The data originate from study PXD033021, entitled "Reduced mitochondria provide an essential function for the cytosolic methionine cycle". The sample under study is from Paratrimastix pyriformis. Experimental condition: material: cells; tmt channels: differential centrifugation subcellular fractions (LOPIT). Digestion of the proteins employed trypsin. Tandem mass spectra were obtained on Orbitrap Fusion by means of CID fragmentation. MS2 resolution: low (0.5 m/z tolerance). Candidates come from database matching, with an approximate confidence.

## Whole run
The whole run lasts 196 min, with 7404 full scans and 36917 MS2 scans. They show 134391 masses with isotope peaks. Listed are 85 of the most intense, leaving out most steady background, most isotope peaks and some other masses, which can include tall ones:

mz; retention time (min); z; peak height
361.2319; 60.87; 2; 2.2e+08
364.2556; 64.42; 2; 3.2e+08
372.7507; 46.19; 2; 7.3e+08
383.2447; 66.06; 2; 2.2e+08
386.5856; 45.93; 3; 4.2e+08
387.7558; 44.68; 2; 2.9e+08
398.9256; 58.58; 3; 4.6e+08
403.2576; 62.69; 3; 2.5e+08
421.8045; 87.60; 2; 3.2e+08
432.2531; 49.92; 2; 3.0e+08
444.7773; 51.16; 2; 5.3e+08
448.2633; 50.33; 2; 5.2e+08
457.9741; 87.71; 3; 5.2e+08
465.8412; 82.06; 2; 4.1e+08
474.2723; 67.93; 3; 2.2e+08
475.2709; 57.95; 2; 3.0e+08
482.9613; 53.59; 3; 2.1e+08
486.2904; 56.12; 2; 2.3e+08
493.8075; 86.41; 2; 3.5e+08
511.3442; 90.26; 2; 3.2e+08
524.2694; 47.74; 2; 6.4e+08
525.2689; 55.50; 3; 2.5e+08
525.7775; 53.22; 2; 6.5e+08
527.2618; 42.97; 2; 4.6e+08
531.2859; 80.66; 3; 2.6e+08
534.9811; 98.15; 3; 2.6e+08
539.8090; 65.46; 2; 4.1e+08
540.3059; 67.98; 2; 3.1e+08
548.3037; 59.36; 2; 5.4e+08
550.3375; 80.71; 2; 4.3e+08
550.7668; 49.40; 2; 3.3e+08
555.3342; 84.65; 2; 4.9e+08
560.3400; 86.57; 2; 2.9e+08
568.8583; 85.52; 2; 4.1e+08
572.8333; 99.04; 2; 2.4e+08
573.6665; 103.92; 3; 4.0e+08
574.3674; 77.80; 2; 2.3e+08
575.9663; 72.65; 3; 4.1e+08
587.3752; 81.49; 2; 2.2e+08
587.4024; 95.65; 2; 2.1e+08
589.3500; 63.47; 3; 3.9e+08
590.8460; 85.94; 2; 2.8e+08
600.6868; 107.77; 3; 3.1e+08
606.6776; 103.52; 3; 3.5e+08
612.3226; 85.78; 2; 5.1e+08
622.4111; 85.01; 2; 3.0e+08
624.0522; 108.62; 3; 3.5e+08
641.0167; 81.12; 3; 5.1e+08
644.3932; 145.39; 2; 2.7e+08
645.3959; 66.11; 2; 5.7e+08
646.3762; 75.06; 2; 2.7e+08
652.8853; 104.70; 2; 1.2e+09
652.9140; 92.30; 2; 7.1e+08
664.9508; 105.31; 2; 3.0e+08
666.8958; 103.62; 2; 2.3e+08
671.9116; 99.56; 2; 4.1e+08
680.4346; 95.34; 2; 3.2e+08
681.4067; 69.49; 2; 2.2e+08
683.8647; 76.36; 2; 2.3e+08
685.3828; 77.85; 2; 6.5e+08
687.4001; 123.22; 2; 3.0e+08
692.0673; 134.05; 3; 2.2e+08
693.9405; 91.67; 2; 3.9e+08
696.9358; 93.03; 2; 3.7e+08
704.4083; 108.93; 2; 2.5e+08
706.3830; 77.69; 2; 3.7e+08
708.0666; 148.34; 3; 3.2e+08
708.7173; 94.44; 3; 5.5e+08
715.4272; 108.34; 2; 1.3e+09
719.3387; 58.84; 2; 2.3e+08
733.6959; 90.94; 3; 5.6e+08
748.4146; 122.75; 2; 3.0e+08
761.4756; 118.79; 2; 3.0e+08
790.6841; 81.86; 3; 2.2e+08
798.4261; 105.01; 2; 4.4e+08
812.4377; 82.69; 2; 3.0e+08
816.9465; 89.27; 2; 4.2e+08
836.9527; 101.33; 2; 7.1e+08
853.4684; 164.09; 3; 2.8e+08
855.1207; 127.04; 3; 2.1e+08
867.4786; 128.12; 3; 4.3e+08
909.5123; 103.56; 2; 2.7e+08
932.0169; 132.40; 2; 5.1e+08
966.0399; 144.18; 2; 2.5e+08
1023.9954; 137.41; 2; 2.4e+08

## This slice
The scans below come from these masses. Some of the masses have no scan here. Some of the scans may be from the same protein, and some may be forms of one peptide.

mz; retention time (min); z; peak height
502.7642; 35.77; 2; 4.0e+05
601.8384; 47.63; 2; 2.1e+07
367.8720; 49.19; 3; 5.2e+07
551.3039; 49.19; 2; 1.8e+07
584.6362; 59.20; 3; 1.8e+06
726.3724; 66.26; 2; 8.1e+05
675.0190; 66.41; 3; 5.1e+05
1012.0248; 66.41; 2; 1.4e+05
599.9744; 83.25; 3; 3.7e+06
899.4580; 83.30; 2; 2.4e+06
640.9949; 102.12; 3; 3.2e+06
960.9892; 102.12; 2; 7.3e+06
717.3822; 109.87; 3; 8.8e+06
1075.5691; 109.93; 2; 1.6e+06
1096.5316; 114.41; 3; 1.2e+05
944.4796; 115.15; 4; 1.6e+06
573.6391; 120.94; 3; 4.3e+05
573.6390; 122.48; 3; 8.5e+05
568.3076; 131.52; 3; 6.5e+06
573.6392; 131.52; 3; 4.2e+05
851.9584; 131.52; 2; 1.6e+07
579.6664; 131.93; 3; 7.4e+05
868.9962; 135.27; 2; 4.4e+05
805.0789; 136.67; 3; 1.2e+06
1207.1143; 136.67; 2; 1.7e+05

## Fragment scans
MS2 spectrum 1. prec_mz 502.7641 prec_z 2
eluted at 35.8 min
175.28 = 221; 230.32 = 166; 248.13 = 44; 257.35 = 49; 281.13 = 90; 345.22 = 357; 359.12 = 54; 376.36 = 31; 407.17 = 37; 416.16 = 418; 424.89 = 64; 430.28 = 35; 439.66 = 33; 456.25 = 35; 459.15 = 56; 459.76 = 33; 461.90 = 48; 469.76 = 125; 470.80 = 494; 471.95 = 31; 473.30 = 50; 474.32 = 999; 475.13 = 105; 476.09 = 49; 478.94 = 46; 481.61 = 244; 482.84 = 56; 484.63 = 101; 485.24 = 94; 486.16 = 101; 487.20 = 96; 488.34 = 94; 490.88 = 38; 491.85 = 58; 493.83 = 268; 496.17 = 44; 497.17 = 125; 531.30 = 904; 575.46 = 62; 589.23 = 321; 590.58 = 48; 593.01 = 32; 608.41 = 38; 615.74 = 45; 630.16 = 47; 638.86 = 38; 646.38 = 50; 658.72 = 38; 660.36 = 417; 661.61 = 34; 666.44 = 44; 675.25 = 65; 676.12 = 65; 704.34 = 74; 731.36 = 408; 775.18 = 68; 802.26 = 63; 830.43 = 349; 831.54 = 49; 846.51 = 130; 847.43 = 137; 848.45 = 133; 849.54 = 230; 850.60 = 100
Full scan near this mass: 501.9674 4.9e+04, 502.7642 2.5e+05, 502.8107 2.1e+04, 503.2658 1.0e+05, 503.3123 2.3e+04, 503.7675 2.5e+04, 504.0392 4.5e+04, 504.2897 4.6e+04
Candidate peptides:
1) [TMT6plex]-ADDEAVR - 95%
Protein: Heat shock cognate 70 kDa protein (PAPYR_3570, A0ABQ8ULX2)
Labelled peaks: 175.28 is y(1), 345.22 is y(3), 416.16 is b(2), 456.25 is y(4)-H2O, 474.32 is y(4), 475.13 is y(4) M+1, 493.83 is p-H2O++, 531.30 is b(3), 589.23 is y(5), 660.36 is b(4), 704.34 is y(6), 731.36 is b(5), 830.43 is b(6), 831.54 is b(6) M+1

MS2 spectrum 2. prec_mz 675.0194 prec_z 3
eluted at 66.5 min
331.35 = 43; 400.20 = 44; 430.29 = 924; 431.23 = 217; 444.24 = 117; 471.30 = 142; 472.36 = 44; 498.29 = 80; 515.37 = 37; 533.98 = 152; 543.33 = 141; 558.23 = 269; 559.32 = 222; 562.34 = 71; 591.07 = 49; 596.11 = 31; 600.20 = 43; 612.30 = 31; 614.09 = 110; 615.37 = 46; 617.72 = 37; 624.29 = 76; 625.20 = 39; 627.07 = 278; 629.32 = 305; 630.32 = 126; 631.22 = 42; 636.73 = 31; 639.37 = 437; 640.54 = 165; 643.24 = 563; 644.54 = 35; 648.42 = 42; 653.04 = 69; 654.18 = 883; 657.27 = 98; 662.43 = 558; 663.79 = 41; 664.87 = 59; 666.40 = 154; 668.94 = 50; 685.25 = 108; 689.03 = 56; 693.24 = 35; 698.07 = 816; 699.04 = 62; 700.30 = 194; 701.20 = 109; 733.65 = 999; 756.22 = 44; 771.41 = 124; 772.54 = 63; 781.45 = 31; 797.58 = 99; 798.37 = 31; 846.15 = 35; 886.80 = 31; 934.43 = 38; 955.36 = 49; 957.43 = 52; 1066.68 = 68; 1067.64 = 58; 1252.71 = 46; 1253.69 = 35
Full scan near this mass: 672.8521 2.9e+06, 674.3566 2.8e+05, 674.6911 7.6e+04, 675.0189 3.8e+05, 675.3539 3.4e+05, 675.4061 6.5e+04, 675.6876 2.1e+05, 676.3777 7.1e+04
Candidate peptides:
1) [TMT6plex]-LQPAPSDGAGEAAAQPSAR - 99%
Protein: Cilia- and flagella-associated protein 57 (PAPYR_3217, A0ABQ8UP30)
Labelled peaks: 430.29 is y(4), 431.23 is y(4) M+1, 471.30 is b(2), 472.36 is b(2) M+1, 498.29 is b(8)++, 533.98 is b(9)++, 543.33 is y(12)++, 558.23 is y(5), 562.34 is b(10)++, 612.30 is y(6)-NH3, 627.07 is b(11)++, 629.32 is y(6), 630.32 is y(6) M+1, 639.37 is b(4), 640.54 is b(4) M+1, 662.43 is b(12)++, 698.07 is b(13)++, 700.30 is y(7), 701.20 is y(7) M+1, 733.65 is b(14)++, 771.41 is y(8), 772.54 is y(8) M+1, 797.58 is b(15)++, 957.43 is y(10), 1066.68 is b(9), 1067.64 is b(9) M+1, 1252.71 is b(11), 1253.69 is b(11) M+1

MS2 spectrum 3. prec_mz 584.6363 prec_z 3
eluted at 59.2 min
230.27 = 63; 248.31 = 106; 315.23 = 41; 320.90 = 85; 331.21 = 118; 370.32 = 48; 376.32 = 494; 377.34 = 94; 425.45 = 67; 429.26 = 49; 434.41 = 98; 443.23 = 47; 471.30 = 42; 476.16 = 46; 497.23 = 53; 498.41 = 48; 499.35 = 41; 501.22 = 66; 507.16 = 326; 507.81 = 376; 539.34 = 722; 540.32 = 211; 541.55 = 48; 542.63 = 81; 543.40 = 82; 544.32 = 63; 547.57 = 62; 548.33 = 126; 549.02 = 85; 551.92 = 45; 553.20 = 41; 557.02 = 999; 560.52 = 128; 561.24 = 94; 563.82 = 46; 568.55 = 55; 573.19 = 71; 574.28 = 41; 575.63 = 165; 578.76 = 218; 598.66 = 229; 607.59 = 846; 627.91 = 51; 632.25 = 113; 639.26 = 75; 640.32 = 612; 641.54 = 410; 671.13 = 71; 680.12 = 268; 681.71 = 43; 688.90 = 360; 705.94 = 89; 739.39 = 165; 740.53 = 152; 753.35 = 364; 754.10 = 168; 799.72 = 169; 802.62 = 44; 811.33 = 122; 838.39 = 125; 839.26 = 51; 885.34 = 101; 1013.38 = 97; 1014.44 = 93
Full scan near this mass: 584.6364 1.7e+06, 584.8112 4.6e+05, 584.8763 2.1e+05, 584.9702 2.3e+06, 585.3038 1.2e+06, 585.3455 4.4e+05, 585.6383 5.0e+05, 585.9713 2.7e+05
Candidate peptides:
1) MDNDRPGVQVTYK[TMT6plex] - 99%
Protein: Heat shock cognate 70 kDa protein (PAPYR_3570, A0ABQ8ULX2)
Labelled peaks: 320.90 is y(3)++, 370.32 is y(4)++, 376.32 is y(1), 377.34 is y(1) M+1, 434.41 is y(5)++ or b(8)-H2O++, 443.23 is b(8)++, 476.16 is b(4), 507.16 is b(9)++, 539.34 is y(2), 540.32 is y(2) M+1, 551.92 is y(8)-H2O++, 557.02 is b(10)++, 561.24 is y(8)++, 578.76 is p-H2O+++, 607.59 is b(11)++, 632.25 is b(5), 640.32 is y(3), 688.90 is b(12)++, 739.39 is y(4), 753.35 is y(11)++, 811.33 is y(12)++, 885.34 is b(8), 1013.38 is b(9)

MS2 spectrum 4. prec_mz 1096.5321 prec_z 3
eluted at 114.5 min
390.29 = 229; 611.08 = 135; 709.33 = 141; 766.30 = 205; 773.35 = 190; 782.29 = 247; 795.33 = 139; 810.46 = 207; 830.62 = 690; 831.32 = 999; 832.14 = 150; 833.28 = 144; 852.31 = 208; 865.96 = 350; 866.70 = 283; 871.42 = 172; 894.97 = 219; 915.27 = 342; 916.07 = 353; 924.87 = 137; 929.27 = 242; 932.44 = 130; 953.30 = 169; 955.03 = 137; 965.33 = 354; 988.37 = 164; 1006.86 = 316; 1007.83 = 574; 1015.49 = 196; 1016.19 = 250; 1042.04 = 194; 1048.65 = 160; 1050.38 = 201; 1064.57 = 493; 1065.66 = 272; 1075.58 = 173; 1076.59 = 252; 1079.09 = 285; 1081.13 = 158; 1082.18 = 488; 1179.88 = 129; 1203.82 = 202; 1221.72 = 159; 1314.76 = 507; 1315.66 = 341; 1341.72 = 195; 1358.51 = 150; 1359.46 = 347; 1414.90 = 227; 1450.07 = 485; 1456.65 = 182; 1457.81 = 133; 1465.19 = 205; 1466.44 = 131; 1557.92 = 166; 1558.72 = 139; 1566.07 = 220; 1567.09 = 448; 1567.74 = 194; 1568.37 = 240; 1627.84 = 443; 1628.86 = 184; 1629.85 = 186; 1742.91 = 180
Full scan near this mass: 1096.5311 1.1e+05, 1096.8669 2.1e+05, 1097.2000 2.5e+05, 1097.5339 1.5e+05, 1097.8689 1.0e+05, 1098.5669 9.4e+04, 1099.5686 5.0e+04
Candidate peptides:
1) [TMT6plex]-ETAEAYLGRPVEN[Deamidated]AVVTC[Carbamidomethyl]PAYFNDSQR - 80%
Protein: Heat shock cognate 70 kDa protein (PAPYR_3570, A0ABQ8ULX2), if the peptide is right
Labelled peaks: 390.29 is y(3), 611.08 is b(9)++, 766.30 is y(6), 831.32 is b(13)++, 866.70 is b(14)++, 916.07 is b(15)++, 965.33 is b(16)++, 1016.19 is b(17)++, 1064.57 is b(8), 1065.66 is b(8) M+1, 1314.76 is y(23)++, 1358.51 is y(11), 1414.90 is y(25)++, 1450.07 is b(24)++, 1465.19 is y(26)++, 1627.84 is y(14), 1628.86 is y(14) M+1, 1742.91 is y(15)

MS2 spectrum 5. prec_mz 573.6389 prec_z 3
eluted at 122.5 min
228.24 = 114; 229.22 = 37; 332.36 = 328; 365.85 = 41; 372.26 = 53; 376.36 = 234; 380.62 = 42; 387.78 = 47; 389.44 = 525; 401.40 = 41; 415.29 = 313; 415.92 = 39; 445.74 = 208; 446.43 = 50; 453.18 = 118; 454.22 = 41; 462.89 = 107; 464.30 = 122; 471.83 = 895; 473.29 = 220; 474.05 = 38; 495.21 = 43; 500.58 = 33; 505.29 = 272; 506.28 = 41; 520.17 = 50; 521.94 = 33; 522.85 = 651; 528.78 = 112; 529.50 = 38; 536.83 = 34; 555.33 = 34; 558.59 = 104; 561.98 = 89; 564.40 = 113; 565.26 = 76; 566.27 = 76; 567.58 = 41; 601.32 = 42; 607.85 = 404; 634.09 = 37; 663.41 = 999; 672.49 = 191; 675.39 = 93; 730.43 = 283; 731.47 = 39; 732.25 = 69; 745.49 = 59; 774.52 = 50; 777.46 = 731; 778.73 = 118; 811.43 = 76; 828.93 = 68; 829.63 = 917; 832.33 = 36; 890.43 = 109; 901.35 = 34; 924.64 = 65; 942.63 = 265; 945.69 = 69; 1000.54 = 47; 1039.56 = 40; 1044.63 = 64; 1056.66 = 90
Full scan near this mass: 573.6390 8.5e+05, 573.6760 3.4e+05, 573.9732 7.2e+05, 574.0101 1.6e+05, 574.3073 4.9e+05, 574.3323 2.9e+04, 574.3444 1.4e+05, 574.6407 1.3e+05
Candidate peptides:
1) [TMT6plex]-ELEEVINPIM[Oxidation]MR - 65%
2) [TMT6plex]-ELEEVINPIMM[Oxidation]R - 35%
Protein: Heat shock cognate 70 kDa protein (PAPYR_3570, A0ABQ8ULX2)
Labelled peaks (top candidate): 332.36 is y(5)++, 389.44 is y(6)++, 415.29 is b(5)++, 445.74 is y(7)++, 453.18 is y(3), 454.22 is y(3) M+1, 462.89 is b(6)-H2O++, 471.83 is b(6)++, 528.78 is b(7)++, 601.32 is b(3), 634.09 is b(9)++, 663.41 is y(5), 730.43 is b(4), 731.47 is b(4) M+1, 777.46 is y(6), 811.43 is b(5)-H2O, 829.63 is b(5), 890.43 is y(7), 942.63 is b(6), 1056.66 is b(7)

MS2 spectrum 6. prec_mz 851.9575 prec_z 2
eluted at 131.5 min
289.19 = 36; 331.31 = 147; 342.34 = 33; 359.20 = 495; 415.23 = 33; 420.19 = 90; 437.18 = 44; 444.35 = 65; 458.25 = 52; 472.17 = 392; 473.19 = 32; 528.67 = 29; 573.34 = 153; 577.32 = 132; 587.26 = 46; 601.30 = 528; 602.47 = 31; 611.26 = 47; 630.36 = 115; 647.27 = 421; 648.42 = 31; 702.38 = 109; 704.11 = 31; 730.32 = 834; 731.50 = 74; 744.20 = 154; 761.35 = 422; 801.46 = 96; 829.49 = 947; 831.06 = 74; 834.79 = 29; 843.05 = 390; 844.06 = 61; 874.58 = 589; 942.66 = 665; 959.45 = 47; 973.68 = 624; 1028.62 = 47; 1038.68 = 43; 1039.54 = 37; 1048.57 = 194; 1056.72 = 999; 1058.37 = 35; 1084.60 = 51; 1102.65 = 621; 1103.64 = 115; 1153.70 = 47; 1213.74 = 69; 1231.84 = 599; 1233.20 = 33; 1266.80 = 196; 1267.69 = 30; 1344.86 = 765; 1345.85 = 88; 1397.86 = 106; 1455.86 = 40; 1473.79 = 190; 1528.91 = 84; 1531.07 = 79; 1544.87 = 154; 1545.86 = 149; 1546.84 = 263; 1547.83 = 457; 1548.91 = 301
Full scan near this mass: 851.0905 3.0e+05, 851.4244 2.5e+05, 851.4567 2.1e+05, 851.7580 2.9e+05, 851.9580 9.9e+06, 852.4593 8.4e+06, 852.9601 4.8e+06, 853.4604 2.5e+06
Candidate peptides:
1) [TMT6plex]-ELEEVINPIMMR - 99%
Protein: Heat shock cognate 70 kDa protein (PAPYR_3570, A0ABQ8ULX2)
Labelled peaks: 289.19 is y(2)-NH3, 331.31 is a(1), 359.20 is b(1), 420.19 is y(3)-NH3, 437.18 is y(3), 444.35 is a(2), 472.17 is b(2), 473.19 is b(2) M+1, 573.34 is a(3), 601.30 is b(3), 602.47 is b(3) M+1, 630.36 is y(5)-NH3, 647.27 is y(5), 648.42 is y(5) M+1, 702.38 is a(4), 730.32 is b(4), 731.50 is b(4) M+1, 761.35 is y(6), 801.46 is a(5), 829.49 is b(5), 843.05 is p-H2O++, 874.58 is y(7), 942.66 is b(6), 973.68 is y(8), 1028.62 is a(7), 1038.68 is b(7)-H2O, 1056.72 is b(7), 1084.60 is y(9)-H2O, 1102.65 is y(9), 1103.64 is y(9) M+1, 1153.70 is b(8), 1213.74 is y(10)-H2O, 1231.84 is y(10), 1266.80 is b(9), 1267.69 is b(9) M+1, 1344.86 is y(11), 1345.85 is y(11) M+1, 1397.86 is b(10), 1528.91 is b(11)

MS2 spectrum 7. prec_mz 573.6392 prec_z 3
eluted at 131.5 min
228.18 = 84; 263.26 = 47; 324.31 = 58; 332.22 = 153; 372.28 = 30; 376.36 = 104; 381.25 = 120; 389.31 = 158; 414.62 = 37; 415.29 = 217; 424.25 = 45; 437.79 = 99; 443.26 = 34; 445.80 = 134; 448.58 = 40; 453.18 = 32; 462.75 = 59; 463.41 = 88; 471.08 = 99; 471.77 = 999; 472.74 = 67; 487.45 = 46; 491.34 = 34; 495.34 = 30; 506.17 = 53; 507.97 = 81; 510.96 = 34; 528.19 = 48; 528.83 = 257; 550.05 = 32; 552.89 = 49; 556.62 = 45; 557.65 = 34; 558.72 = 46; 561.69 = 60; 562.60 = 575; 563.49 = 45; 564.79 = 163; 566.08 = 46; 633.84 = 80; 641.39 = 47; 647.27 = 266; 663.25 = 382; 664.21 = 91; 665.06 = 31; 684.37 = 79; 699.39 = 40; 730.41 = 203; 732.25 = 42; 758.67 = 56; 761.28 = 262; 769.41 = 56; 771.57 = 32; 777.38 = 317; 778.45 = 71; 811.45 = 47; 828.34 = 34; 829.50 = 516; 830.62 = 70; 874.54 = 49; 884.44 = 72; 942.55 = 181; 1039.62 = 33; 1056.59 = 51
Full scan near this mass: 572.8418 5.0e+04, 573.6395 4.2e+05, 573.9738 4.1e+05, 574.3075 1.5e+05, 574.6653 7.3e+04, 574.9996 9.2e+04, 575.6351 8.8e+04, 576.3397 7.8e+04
Relative to scan 6, the neutral mass is about 16.00 Da heavier. Recurring here: that scan's b(4), b(5), b(6) and b(7). Shifted by that mass: scan 6's y(3) to 453.18, y(5) to 663.25, y(6) to 777.38.
Candidate peptides:
1) [TMT6plex]-ELEEVINPIMM[Oxidation]R - 75%
2) [TMT6plex]-ELEEVINPIM[Oxidation]MR - 20%
Protein: Heat shock cognate 70 kDa protein (PAPYR_3570, A0ABQ8ULX2)
Labelled peaks (top candidate): 332.22 is y(5)++, 389.31 is y(6)++, 415.29 is b(5)++, 445.80 is y(7)++, 453.18 is y(3), 471.77 is b(6)++, 495.34 is y(8)++, 528.83 is b(7)++, 633.84 is b(9)++, 663.25 is y(5), 664.21 is y(5) M+1, 699.39 is b(10)++, 730.41 is b(4), 777.38 is y(6), 778.45 is y(6) M+1, 811.45 is b(5)-H2O, 829.50 is b(5), 830.62 is b(5) M+1, 942.55 is b(6), 1056.59 is b(7)

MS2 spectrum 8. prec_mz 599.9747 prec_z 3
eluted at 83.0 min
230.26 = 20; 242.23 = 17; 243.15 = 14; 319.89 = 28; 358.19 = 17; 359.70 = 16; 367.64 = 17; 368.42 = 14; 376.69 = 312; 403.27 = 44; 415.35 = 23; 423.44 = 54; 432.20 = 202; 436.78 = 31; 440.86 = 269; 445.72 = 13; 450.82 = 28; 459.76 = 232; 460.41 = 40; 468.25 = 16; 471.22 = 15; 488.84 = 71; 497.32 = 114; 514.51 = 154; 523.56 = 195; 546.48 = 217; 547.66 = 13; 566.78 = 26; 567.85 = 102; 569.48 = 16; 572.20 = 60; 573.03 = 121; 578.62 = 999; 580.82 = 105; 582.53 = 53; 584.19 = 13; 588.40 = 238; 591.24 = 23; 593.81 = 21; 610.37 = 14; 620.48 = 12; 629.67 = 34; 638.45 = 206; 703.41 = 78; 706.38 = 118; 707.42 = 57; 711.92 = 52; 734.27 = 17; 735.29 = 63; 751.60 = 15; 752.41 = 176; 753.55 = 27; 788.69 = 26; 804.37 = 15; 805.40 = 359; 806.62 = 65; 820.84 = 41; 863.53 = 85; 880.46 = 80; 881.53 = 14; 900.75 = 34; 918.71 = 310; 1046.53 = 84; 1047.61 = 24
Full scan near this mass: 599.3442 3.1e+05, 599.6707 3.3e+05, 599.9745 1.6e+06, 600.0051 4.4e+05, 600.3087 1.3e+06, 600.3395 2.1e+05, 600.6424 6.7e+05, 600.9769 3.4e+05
Candidate peptides:
1) [TMT6plex]-FSDPEIQNDM[Oxidation]K[TMT6plex] - 99%
Protein: Heat shock cognate 70 kDa protein (PAPYR_3570, A0ABQ8ULX2)
Labelled peaks: 319.89 is y(3)++, 376.69 is y(4)++ or y(1), 403.27 is b(5)++, 432.20 is y(5)-H2O++ or y(5)-NH3++, 440.86 is y(5)++, 450.82 is b(6)-H2O++, 459.76 is b(6)++, 497.32 is y(6)++, 523.56 is y(2), 580.82 is b(8)++, 638.45 is y(3), 752.41 is y(4), 753.55 is y(4) M+1, 805.40 is b(5), 863.53 is y(5)-NH3, 880.46 is y(5), 881.53 is y(5) M+1, 918.71 is b(6), 1046.53 is b(7), 1047.61 is b(7) M+1

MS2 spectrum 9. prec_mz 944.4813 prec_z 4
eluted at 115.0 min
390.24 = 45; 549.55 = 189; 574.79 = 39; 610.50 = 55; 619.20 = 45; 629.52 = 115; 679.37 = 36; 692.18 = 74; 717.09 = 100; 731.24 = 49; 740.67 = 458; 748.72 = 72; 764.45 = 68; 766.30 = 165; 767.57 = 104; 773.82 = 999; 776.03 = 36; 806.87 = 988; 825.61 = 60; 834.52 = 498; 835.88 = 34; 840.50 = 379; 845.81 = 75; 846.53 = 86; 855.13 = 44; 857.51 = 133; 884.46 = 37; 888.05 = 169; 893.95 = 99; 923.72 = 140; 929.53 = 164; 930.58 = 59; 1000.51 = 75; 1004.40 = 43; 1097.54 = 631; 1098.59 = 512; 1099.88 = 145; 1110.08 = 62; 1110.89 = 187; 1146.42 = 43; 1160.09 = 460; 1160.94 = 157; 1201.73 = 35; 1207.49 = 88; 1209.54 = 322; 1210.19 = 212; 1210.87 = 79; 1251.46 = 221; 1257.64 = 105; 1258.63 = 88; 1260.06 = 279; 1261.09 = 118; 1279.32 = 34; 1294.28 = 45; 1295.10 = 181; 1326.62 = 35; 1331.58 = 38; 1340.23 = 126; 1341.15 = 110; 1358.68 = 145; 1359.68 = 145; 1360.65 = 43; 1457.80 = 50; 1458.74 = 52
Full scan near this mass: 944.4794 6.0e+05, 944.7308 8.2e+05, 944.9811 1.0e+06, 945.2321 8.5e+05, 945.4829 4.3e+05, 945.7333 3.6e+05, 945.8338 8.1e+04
Candidate peptides:
1) [TMT6plex]-MK[TMT6plex]ETAEAYLGRPVENAVVTC[Carbamidomethyl]PAYFNDSQR - 99%
Protein: Heat shock cognate 70 kDa protein (PAPYR_3570, A0ABQ8ULX2)
Labelled peaks: 390.24 is y(3), 549.55 is y(9)++, 574.79 is b(6)++, 610.50 is b(7)++, 619.20 is y(5), 629.52 is y(10)++, 692.18 is b(8)++, 717.09 is b(15)+++, 740.67 is b(16)+++, 766.30 is y(6), 773.82 is b(17)+++, 806.87 is b(18)+++, 840.50 is b(19)+++, 855.13 is b(11)++, 929.53 is y(7), 1000.51 is y(8), 1097.54 is y(9), 1098.59 is y(9) M+1, 1110.08 is b(16)++, 1160.09 is b(17)++, 1201.73 is b(7)-H2O, 1209.54 is b(18)++, 1257.64 is y(10), 1258.63 is y(10) M+1, 1260.06 is b(19)++, 1358.68 is y(11), 1359.68 is y(11) M+1, 1457.80 is y(12), 1458.74 is y(12) M+1

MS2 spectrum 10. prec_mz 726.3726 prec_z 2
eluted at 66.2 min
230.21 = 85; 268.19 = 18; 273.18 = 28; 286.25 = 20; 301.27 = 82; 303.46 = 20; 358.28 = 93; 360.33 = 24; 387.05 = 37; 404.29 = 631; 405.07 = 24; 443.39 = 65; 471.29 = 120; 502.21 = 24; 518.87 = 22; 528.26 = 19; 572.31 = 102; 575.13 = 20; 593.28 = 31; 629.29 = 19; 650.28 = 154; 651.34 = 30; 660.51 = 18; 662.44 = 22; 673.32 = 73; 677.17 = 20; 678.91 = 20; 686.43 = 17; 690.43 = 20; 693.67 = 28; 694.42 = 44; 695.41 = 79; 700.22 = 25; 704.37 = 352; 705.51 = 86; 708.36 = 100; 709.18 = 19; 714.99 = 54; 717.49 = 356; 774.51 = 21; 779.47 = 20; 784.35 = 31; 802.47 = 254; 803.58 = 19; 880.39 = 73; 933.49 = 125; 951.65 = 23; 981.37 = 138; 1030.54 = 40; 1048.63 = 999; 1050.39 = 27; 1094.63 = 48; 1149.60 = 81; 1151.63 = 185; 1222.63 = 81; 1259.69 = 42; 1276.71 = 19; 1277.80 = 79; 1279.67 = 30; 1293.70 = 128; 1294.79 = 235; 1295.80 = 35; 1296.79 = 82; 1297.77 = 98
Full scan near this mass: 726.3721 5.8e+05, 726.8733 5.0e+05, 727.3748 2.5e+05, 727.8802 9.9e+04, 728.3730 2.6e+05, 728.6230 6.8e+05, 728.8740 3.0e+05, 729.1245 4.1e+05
Candidate peptides:
1) [TMT6plex]-AGLTTEMDTQR - 99%
Protein: Cilia- and flagella-associated protein 57 (PAPYR_3217, A0ABQ8UP30)
Labelled peaks: 273.18 is a(1), 286.25 is y(2)-NH3, 301.27 is b(1), 358.28 is b(2), 404.29 is y(3), 443.39 is a(3), 471.29 is b(3), 502.21 is y(4)-NH3, 572.31 is b(4), 650.28 is y(5), 651.34 is y(5) M+1, 673.32 is b(5), 717.49 is p-H2O++, 774.51 is a(6), 802.47 is b(6), 803.58 is b(6) M+1, 880.39 is y(7), 933.49 is b(7), 981.37 is y(8), 1030.54 is b(8)-H2O, 1048.63 is b(8), 1094.63 is y(9), 1149.60 is b(9), 1151.63 is y(10), 1259.69 is b(10)-H2O

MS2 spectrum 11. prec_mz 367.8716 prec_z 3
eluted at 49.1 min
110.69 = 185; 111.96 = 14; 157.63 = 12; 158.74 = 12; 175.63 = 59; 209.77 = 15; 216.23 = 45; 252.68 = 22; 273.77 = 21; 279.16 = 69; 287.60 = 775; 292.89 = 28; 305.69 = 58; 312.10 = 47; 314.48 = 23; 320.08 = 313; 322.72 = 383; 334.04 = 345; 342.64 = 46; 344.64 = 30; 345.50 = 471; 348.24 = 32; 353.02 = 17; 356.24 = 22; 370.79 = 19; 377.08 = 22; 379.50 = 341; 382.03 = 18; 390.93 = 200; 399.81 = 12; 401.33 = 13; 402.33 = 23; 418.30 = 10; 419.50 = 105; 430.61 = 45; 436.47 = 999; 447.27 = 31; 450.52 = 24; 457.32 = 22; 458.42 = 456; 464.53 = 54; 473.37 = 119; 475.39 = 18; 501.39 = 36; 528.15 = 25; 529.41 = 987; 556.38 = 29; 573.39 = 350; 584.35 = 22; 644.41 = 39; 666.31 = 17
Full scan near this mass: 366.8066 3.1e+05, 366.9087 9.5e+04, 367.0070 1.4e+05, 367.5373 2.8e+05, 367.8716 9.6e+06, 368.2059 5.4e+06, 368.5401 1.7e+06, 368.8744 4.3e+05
Candidate peptides:
1) [TMT6plex]-DIAHNFR - 99%
Protein: Heat shock cognate 70 kDa protein (PAPYR_3570, A0ABQ8ULX2)
Labelled peaks: 287.60 is y(4)++, 322.72 is y(5)++, 334.04 is b(4)++, 379.50 is y(6)++, 390.93 is b(5)++, 436.47 is y(3), 458.42 is b(2), 464.53 is b(6)++, 501.39 is a(3), 529.41 is b(3), 556.38 is y(4)-NH3, 573.39 is y(4), 644.41 is y(5)

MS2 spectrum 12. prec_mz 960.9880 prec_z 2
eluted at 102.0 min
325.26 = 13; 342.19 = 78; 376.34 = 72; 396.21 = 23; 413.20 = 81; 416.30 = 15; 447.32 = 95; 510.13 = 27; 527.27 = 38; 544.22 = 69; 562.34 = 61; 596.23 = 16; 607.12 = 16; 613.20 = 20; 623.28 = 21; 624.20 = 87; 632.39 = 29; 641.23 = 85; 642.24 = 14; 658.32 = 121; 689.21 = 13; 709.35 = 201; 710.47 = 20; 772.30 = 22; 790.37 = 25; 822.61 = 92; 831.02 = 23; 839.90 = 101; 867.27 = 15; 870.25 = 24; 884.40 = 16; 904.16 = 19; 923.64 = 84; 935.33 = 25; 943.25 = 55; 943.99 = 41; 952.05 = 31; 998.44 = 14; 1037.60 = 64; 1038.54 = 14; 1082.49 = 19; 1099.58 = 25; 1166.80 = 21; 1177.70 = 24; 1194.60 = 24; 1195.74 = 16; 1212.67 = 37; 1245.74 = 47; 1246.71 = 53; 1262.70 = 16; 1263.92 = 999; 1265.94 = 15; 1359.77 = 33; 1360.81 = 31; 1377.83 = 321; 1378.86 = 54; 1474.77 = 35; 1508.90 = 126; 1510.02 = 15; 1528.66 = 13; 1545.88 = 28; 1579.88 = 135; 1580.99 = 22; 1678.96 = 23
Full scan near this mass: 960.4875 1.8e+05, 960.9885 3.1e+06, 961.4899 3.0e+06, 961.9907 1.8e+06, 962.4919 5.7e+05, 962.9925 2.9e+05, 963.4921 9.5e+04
Candidate peptides:
1) NQVAMNPENTIFDAK[TMT6plex] - 99%
Protein: Heat shock cognate 70 kDa protein (PAPYR_3570, A0ABQ8ULX2)
Labelled peaks: 342.19 is b(3), 376.34 is y(1), 396.21 is b(4)-NH3, 413.20 is b(4), 447.32 is y(2), 527.27 is b(5)-NH3, 544.22 is b(5), 562.34 is y(3), 632.39 is y(9)++, 641.23 is b(6)-NH3, 642.24 is b(6)-NH3 M+1, 658.32 is b(6), 709.35 is y(4), 710.47 is y(4) M+1, 790.37 is y(12)++, 822.61 is y(5), 831.02 is y(13)-H2O++, 839.90 is y(13)++, 884.40 is b(8), 923.64 is y(6), 952.05 is p-H2O++, 998.44 is b(9), 1037.60 is y(7), 1038.54 is y(7) M+1, 1099.58 is b(10), 1166.80 is y(8), 1194.60 is b(11)-H2O, 1195.74 is b(11)-H2O M+1, 1212.67 is b(11), 1245.74 is y(9)-H2O, 1246.71 is y(9)-NH3, 1263.92 is y(9), 1377.83 is y(10), 1378.86 is y(10) M+1, 1474.77 is b(13), 1508.90 is y(11), 1510.02 is y(11) M+1, 1545.88 is b(14), 1579.88 is y(12), 1580.99 is y(12) M+1, 1678.96 is y(13)

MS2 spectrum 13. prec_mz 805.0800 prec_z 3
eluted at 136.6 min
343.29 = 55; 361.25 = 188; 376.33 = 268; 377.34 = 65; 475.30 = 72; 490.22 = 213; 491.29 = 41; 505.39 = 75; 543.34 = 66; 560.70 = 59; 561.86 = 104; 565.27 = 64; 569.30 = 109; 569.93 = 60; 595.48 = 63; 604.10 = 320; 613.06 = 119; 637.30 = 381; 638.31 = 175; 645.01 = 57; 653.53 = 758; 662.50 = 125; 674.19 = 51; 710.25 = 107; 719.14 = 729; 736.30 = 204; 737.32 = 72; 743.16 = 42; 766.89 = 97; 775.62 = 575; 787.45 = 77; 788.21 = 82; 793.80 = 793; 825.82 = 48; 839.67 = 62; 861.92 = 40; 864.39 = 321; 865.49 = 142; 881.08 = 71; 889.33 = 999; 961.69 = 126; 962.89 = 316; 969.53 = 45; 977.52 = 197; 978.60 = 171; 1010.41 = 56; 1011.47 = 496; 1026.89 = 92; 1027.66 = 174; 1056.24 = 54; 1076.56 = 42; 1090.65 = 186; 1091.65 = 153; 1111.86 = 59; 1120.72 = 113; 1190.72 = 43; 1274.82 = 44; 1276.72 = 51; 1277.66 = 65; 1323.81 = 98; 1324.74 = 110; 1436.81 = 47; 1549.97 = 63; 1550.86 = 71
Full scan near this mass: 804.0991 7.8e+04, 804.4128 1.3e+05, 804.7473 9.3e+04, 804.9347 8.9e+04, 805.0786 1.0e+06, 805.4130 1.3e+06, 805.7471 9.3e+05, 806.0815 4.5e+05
Candidate peptides:
1) [TMT6plex]-STFSDNQQSVLIQVFEGER - 99%
Protein: Heat shock cognate 70 kDa protein (PAPYR_3570, A0ABQ8ULX2)
Labelled peaks: 361.25 is y(3), 490.22 is y(4), 491.29 is y(4) M+1, 565.27 is b(3), 569.30 is b(8)++, 595.48 is y(10)++, 604.10 is b(9)-H2O++, 613.06 is b(9)++, 637.30 is y(5), 638.31 is y(5) M+1, 653.53 is b(10)-H2O++, 662.50 is b(10)++, 719.14 is b(11)++, 736.30 is y(6), 737.32 is y(6) M+1, 766.89 is y(13)++, 775.62 is b(12)++, 839.67 is b(13)++, 864.39 is y(7), 865.49 is y(7) M+1, 889.33 is b(14)++, 962.89 is b(15)++, 977.52 is y(8), 1026.89 is b(16)++, 1090.65 is y(9), 1091.65 is y(9) M+1, 1276.72 is y(11), 1436.81 is b(11)

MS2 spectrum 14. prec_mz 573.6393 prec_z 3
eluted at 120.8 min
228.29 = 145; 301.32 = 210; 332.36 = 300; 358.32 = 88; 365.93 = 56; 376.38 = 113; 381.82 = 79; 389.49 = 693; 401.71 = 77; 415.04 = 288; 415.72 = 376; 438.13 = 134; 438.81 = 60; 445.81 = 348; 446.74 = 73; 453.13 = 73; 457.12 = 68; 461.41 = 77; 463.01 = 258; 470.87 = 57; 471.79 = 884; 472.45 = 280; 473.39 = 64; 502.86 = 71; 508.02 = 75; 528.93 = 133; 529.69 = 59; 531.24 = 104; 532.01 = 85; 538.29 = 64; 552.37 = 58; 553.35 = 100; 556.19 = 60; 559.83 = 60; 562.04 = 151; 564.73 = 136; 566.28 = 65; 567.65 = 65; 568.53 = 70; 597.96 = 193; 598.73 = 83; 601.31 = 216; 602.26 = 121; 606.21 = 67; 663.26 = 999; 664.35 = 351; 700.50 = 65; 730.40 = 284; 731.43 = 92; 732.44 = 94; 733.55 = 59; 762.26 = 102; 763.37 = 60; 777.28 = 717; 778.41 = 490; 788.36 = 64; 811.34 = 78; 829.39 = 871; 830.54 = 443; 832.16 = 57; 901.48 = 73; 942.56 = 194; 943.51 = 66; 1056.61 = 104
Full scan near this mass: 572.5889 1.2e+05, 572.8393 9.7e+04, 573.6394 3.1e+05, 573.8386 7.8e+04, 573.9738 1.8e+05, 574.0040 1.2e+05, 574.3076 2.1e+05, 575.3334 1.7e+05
Compared with scan 6, this peptide measures about 16.00 Da heavier. Recurring here: that scan's b(3), b(4), b(5), b(6) and b(7). Moved by the same mass: scan 6's y(3) to 453.13, y(5) to 663.26, y(6) to 777.28.
Candidate peptides:
1) [TMT6plex]-ELEEVINPIM[Oxidation]MR - 60%
2) [TMT6plex]-ELEEVINPIMM[Oxidation]R - 35%
Protein: Heat shock cognate 70 kDa protein (PAPYR_3570, A0ABQ8ULX2)
Labelled peaks (top candidate): 301.32 is b(3)++, 332.36 is y(5)++, 389.49 is y(6)++, 445.81 is y(7)++, 453.13 is y(3), 463.01 is b(6)-H2O++, 471.79 is b(6)++, 528.93 is b(7)++, 559.83 is y(9)++, 566.28 is y(4), 601.31 is b(3), 663.26 is y(5), 664.35 is y(5) M+1, 730.40 is b(4), 731.43 is b(4) M+1, 777.28 is y(6), 811.34 is b(5)-H2O, 829.39 is b(5), 830.54 is b(5) M+1, 942.56 is b(6), 943.51 is b(6) M+1, 1056.61 is b(7)

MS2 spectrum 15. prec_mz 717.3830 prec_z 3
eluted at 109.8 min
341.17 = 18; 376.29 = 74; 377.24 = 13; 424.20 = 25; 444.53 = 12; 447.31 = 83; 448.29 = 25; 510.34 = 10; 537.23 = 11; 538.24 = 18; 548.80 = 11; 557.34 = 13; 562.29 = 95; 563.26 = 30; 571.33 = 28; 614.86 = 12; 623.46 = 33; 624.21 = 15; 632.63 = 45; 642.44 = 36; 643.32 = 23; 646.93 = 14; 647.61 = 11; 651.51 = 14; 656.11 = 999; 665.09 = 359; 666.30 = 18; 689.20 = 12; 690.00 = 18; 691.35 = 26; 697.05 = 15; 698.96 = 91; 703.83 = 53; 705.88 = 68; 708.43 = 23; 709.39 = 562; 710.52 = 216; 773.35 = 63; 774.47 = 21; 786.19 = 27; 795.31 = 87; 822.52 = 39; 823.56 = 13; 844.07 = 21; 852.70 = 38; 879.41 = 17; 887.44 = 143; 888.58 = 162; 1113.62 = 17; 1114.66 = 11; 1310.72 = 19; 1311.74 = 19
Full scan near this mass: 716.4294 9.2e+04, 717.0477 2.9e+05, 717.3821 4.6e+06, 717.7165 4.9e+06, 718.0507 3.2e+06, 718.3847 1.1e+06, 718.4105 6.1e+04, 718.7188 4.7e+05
Relative to scan 12, this peptide measures about 229.17 Da heavier. Recurring here: that scan's y(1), y(2), y(3), y(4), y(5) and y(9)++. Shifted by that mass: scan 12's b(3) to 571.33, b(4) to 642.44, b(5) to 773.35, b(6) to 887.44.
Candidate peptides:
1) [TMT6plex]-NQVAMNPENTIFDAK[TMT6plex] - 99%
Protein: Heat shock cognate 70 kDa protein (PAPYR_3570, A0ABQ8ULX2)
Labelled peaks: 376.29 is y(1), 377.24 is y(1) M+1, 447.31 is y(2), 448.29 is y(2) M+1, 562.29 is y(3), 563.26 is y(3) M+1, 571.33 is b(3), 623.46 is y(9)-H2O++, 632.63 is y(9)++, 642.44 is b(4), 656.11 is b(10)-H2O++, 665.09 is b(10)++, 691.35 is y(4)-H2O, 709.39 is y(4), 710.52 is y(4) M+1, 773.35 is b(5), 774.47 is b(5) M+1, 795.31 is b(12)++, 822.52 is y(5), 823.56 is y(5) M+1, 852.70 is b(13)++, 887.44 is b(6)

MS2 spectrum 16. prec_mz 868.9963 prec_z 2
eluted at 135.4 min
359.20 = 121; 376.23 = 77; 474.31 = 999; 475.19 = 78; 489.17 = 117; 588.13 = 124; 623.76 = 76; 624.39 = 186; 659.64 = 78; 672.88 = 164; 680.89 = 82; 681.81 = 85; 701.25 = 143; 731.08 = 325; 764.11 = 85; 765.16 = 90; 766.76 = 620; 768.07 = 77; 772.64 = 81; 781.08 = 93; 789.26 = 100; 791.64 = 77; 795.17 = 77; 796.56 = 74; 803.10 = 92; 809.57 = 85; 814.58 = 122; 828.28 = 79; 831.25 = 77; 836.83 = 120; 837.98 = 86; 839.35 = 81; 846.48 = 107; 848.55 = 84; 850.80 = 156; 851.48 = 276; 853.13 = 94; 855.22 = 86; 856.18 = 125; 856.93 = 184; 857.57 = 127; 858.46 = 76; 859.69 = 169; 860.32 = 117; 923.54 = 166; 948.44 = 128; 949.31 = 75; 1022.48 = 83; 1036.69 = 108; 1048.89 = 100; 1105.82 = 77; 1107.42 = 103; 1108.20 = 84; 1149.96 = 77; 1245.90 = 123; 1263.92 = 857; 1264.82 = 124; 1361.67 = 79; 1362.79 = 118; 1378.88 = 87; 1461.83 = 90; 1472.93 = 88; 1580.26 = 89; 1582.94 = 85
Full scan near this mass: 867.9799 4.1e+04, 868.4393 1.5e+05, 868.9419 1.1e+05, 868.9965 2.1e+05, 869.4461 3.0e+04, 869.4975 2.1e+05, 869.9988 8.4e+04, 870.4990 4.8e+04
Candidate peptides:
1) [TMT6plex]-EN[Deamidated]NLLGTFELK[TMT6plex] - 65%
2) [TMT6plex]-ENN[Deamidated]LLGTFELK[TMT6plex] - 35%
Protein: Heat shock cognate 70 kDa protein (PAPYR_3570, A0ABQ8ULX2)
Labelled peaks (top candidate): 359.20 is b(1), 376.23 is y(1), 474.31 is b(2), 475.19 is b(2) M+1, 489.17 is y(2), 588.13 is b(3), 701.25 is b(4), 796.56 is b(5)-H2O, 814.58 is b(5), 848.55 is y(5)-H2O, 860.32 is p-H2O++, 923.54 is y(6), 1036.69 is y(7), 1263.92 is y(9), 1264.82 is y(9) M+1, 1378.88 is y(10)

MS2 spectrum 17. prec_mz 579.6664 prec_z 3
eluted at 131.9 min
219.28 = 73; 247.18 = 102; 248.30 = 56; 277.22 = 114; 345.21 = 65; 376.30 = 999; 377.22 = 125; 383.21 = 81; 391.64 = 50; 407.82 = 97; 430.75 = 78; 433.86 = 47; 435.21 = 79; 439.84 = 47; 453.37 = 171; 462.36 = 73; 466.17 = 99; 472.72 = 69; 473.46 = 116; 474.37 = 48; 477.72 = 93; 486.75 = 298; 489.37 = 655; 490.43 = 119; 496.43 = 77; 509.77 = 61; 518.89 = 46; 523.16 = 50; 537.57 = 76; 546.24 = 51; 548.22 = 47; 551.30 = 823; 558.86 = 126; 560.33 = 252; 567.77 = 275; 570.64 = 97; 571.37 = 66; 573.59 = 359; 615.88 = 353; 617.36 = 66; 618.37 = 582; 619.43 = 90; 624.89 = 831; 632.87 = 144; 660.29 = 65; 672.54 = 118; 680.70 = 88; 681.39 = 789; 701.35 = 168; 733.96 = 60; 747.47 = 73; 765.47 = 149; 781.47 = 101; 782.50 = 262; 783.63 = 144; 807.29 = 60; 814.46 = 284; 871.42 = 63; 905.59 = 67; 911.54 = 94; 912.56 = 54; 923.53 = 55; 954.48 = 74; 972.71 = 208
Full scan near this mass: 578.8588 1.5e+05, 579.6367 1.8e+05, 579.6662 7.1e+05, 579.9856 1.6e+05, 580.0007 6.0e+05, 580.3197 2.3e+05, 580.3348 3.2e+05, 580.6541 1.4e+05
Candidate peptides:
1) [TMT6plex]-ENN[Deamidated]LLGTFELK[TMT6plex] - 60%
2) [TMT6plex]-EN[Deamidated]NLLGTFELK[TMT6plex] - 35%
Protein: Heat shock cognate 70 kDa protein (PAPYR_3570, A0ABQ8ULX2)
Labelled peaks (top candidate): 376.30 is y(1), 377.22 is y(1) M+1, 383.21 is y(4)++, 407.82 is b(5)++, 433.86 is y(5)++, 453.37 is y(6)-H2O++, 462.36 is y(6)++, 477.72 is b(7)-H2O++, 486.75 is b(7)++, 489.37 is y(2), 490.43 is y(2) M+1, 518.89 is y(7)++, 551.30 is b(8)-H2O++, 560.33 is a(3) or b(8)++, 573.59 is p-H2O+++, 615.88 is b(9)-H2O++, 618.37 is y(3), 619.43 is y(3) M+1, 624.89 is b(9)++, 632.87 is y(9)++, 672.54 is b(10)-H2O++, 681.39 is b(10)++, 701.35 is b(4), 747.47 is y(4)-H2O, 765.47 is y(4), 814.46 is b(5), 871.42 is b(6), 923.53 is y(6), 954.48 is b(7)-H2O

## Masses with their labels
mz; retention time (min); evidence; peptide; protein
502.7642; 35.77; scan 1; [TMT6plex]-ADDEAVR; Heat shock cognate 70 kDa protein (A0ABQ8ULX2)
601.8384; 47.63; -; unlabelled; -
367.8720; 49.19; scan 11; [TMT6plex]-DIAHNFR; Heat shock cognate 70 kDa protein (A0ABQ8ULX2)
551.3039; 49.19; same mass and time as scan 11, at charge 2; [TMT6plex]-DIAHNFR; Heat shock cognate 70 kDa protein (A0ABQ8ULX2)
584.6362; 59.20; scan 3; MDNDRPGVQVTYK[TMT6plex]; Heat shock cognate 70 kDa protein (A0ABQ8ULX2)
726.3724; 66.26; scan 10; [TMT6plex]-AGLTTEMDTQR; Cilia- and flagella-associated protein 57 (A0ABQ8UP30)
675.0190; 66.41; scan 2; [TMT6plex]-LQPAPSDGAGEAAAQPSAR; Cilia- and flagella-associated protein 57 (A0ABQ8UP30)
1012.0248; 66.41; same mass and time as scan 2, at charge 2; [TMT6plex]-LQPAPSDGAGEAAAQPSAR; Cilia- and flagella-associated protein 57 (A0ABQ8UP30)
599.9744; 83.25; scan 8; [TMT6plex]-FSDPEIQNDM[Oxidation]K[TMT6plex]; Heat shock cognate 70 kDa protein (A0ABQ8ULX2)
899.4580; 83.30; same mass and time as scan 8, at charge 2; [TMT6plex]-FSDPEIQNDM[Oxidation]K[TMT6plex]; Heat shock cognate 70 kDa protein (A0ABQ8ULX2)
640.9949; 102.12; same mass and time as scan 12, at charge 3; NQVAMNPENTIFDAK[TMT6plex]; Heat shock cognate 70 kDa protein (A0ABQ8ULX2)
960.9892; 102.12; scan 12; NQVAMNPENTIFDAK[TMT6plex]; Heat shock cognate 70 kDa protein (A0ABQ8ULX2)
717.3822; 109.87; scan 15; [TMT6plex]-NQVAMNPENTIFDAK[TMT6plex]; Heat shock cognate 70 kDa protein (A0ABQ8ULX2)
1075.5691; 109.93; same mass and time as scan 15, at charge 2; [TMT6plex]-NQVAMNPENTIFDAK[TMT6plex]; Heat shock cognate 70 kDa protein (A0ABQ8ULX2)
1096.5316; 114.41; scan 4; [TMT6plex]-ETAEAYLGRPVEN[Deamidated]AVVTC[Carbamidomethyl]PAYFNDSQR (uncertain); Heat shock cognate 70 kDa protein (A0ABQ8ULX2), if the peptide is right
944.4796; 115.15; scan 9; [TMT6plex]-MK[TMT6plex]ETAEAYLGRPVENAVVTC[Carbamidomethyl]PAYFNDSQR; Heat shock cognate 70 kDa protein (A0ABQ8ULX2)
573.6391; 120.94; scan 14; [TMT6plex]-ELEEVINPIM[Oxidation]MR (site uncertain); Heat shock cognate 70 kDa protein (A0ABQ8ULX2)
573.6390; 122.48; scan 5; [TMT6plex]-ELEEVINPIM[Oxidation]MR (site uncertain); Heat shock cognate 70 kDa protein (A0ABQ8ULX2)
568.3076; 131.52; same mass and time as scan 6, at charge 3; [TMT6plex]-ELEEVINPIMMR; Heat shock cognate 70 kDa protein (A0ABQ8ULX2)
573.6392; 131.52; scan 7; [TMT6plex]-ELEEVINPIMM[Oxidation]R (site uncertain); Heat shock cognate 70 kDa protein (A0ABQ8ULX2)
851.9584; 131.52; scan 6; [TMT6plex]-ELEEVINPIMMR; Heat shock cognate 70 kDa protein (A0ABQ8ULX2)
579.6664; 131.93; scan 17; [TMT6plex]-ENN[Deamidated]LLGTFELK[TMT6plex] (site uncertain); Heat shock cognate 70 kDa protein (A0ABQ8ULX2)
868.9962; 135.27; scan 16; [TMT6plex]-EN[Deamidated]NLLGTFELK[TMT6plex] (site uncertain); Heat shock cognate 70 kDa protein (A0ABQ8ULX2)
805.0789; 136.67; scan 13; [TMT6plex]-STFSDNQQSVLIQVFEGER; Heat shock cognate 70 kDa protein (A0ABQ8ULX2)
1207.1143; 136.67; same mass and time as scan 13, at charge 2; [TMT6plex]-STFSDNQQSVLIQVFEGER; Heat shock cognate 70 kDa protein (A0ABQ8ULX2)

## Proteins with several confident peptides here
- Scans 1, 3, 5, 6, 7, 8, 9, 11, 12, 13, 14, 15, 16 and 17: 9 peptides of Heat shock cognate 70 kDa protein (PAPYR_3570, A0ABQ8ULX2). These scans cover residues 60-74, 81-91, 100-112, 131-159, 256-262, 433-451, 456-466, 531-537 and 602-613 of its 674 residues. Scan 4 may belong here too.
- Scans 2 and 10: 2 peptides of Cilia- and flagella-associated protein 57 (PAPYR_3217, A0ABQ8UP30). These scans cover residues 1021-1031 and 1291-1309 of its 1497 residues.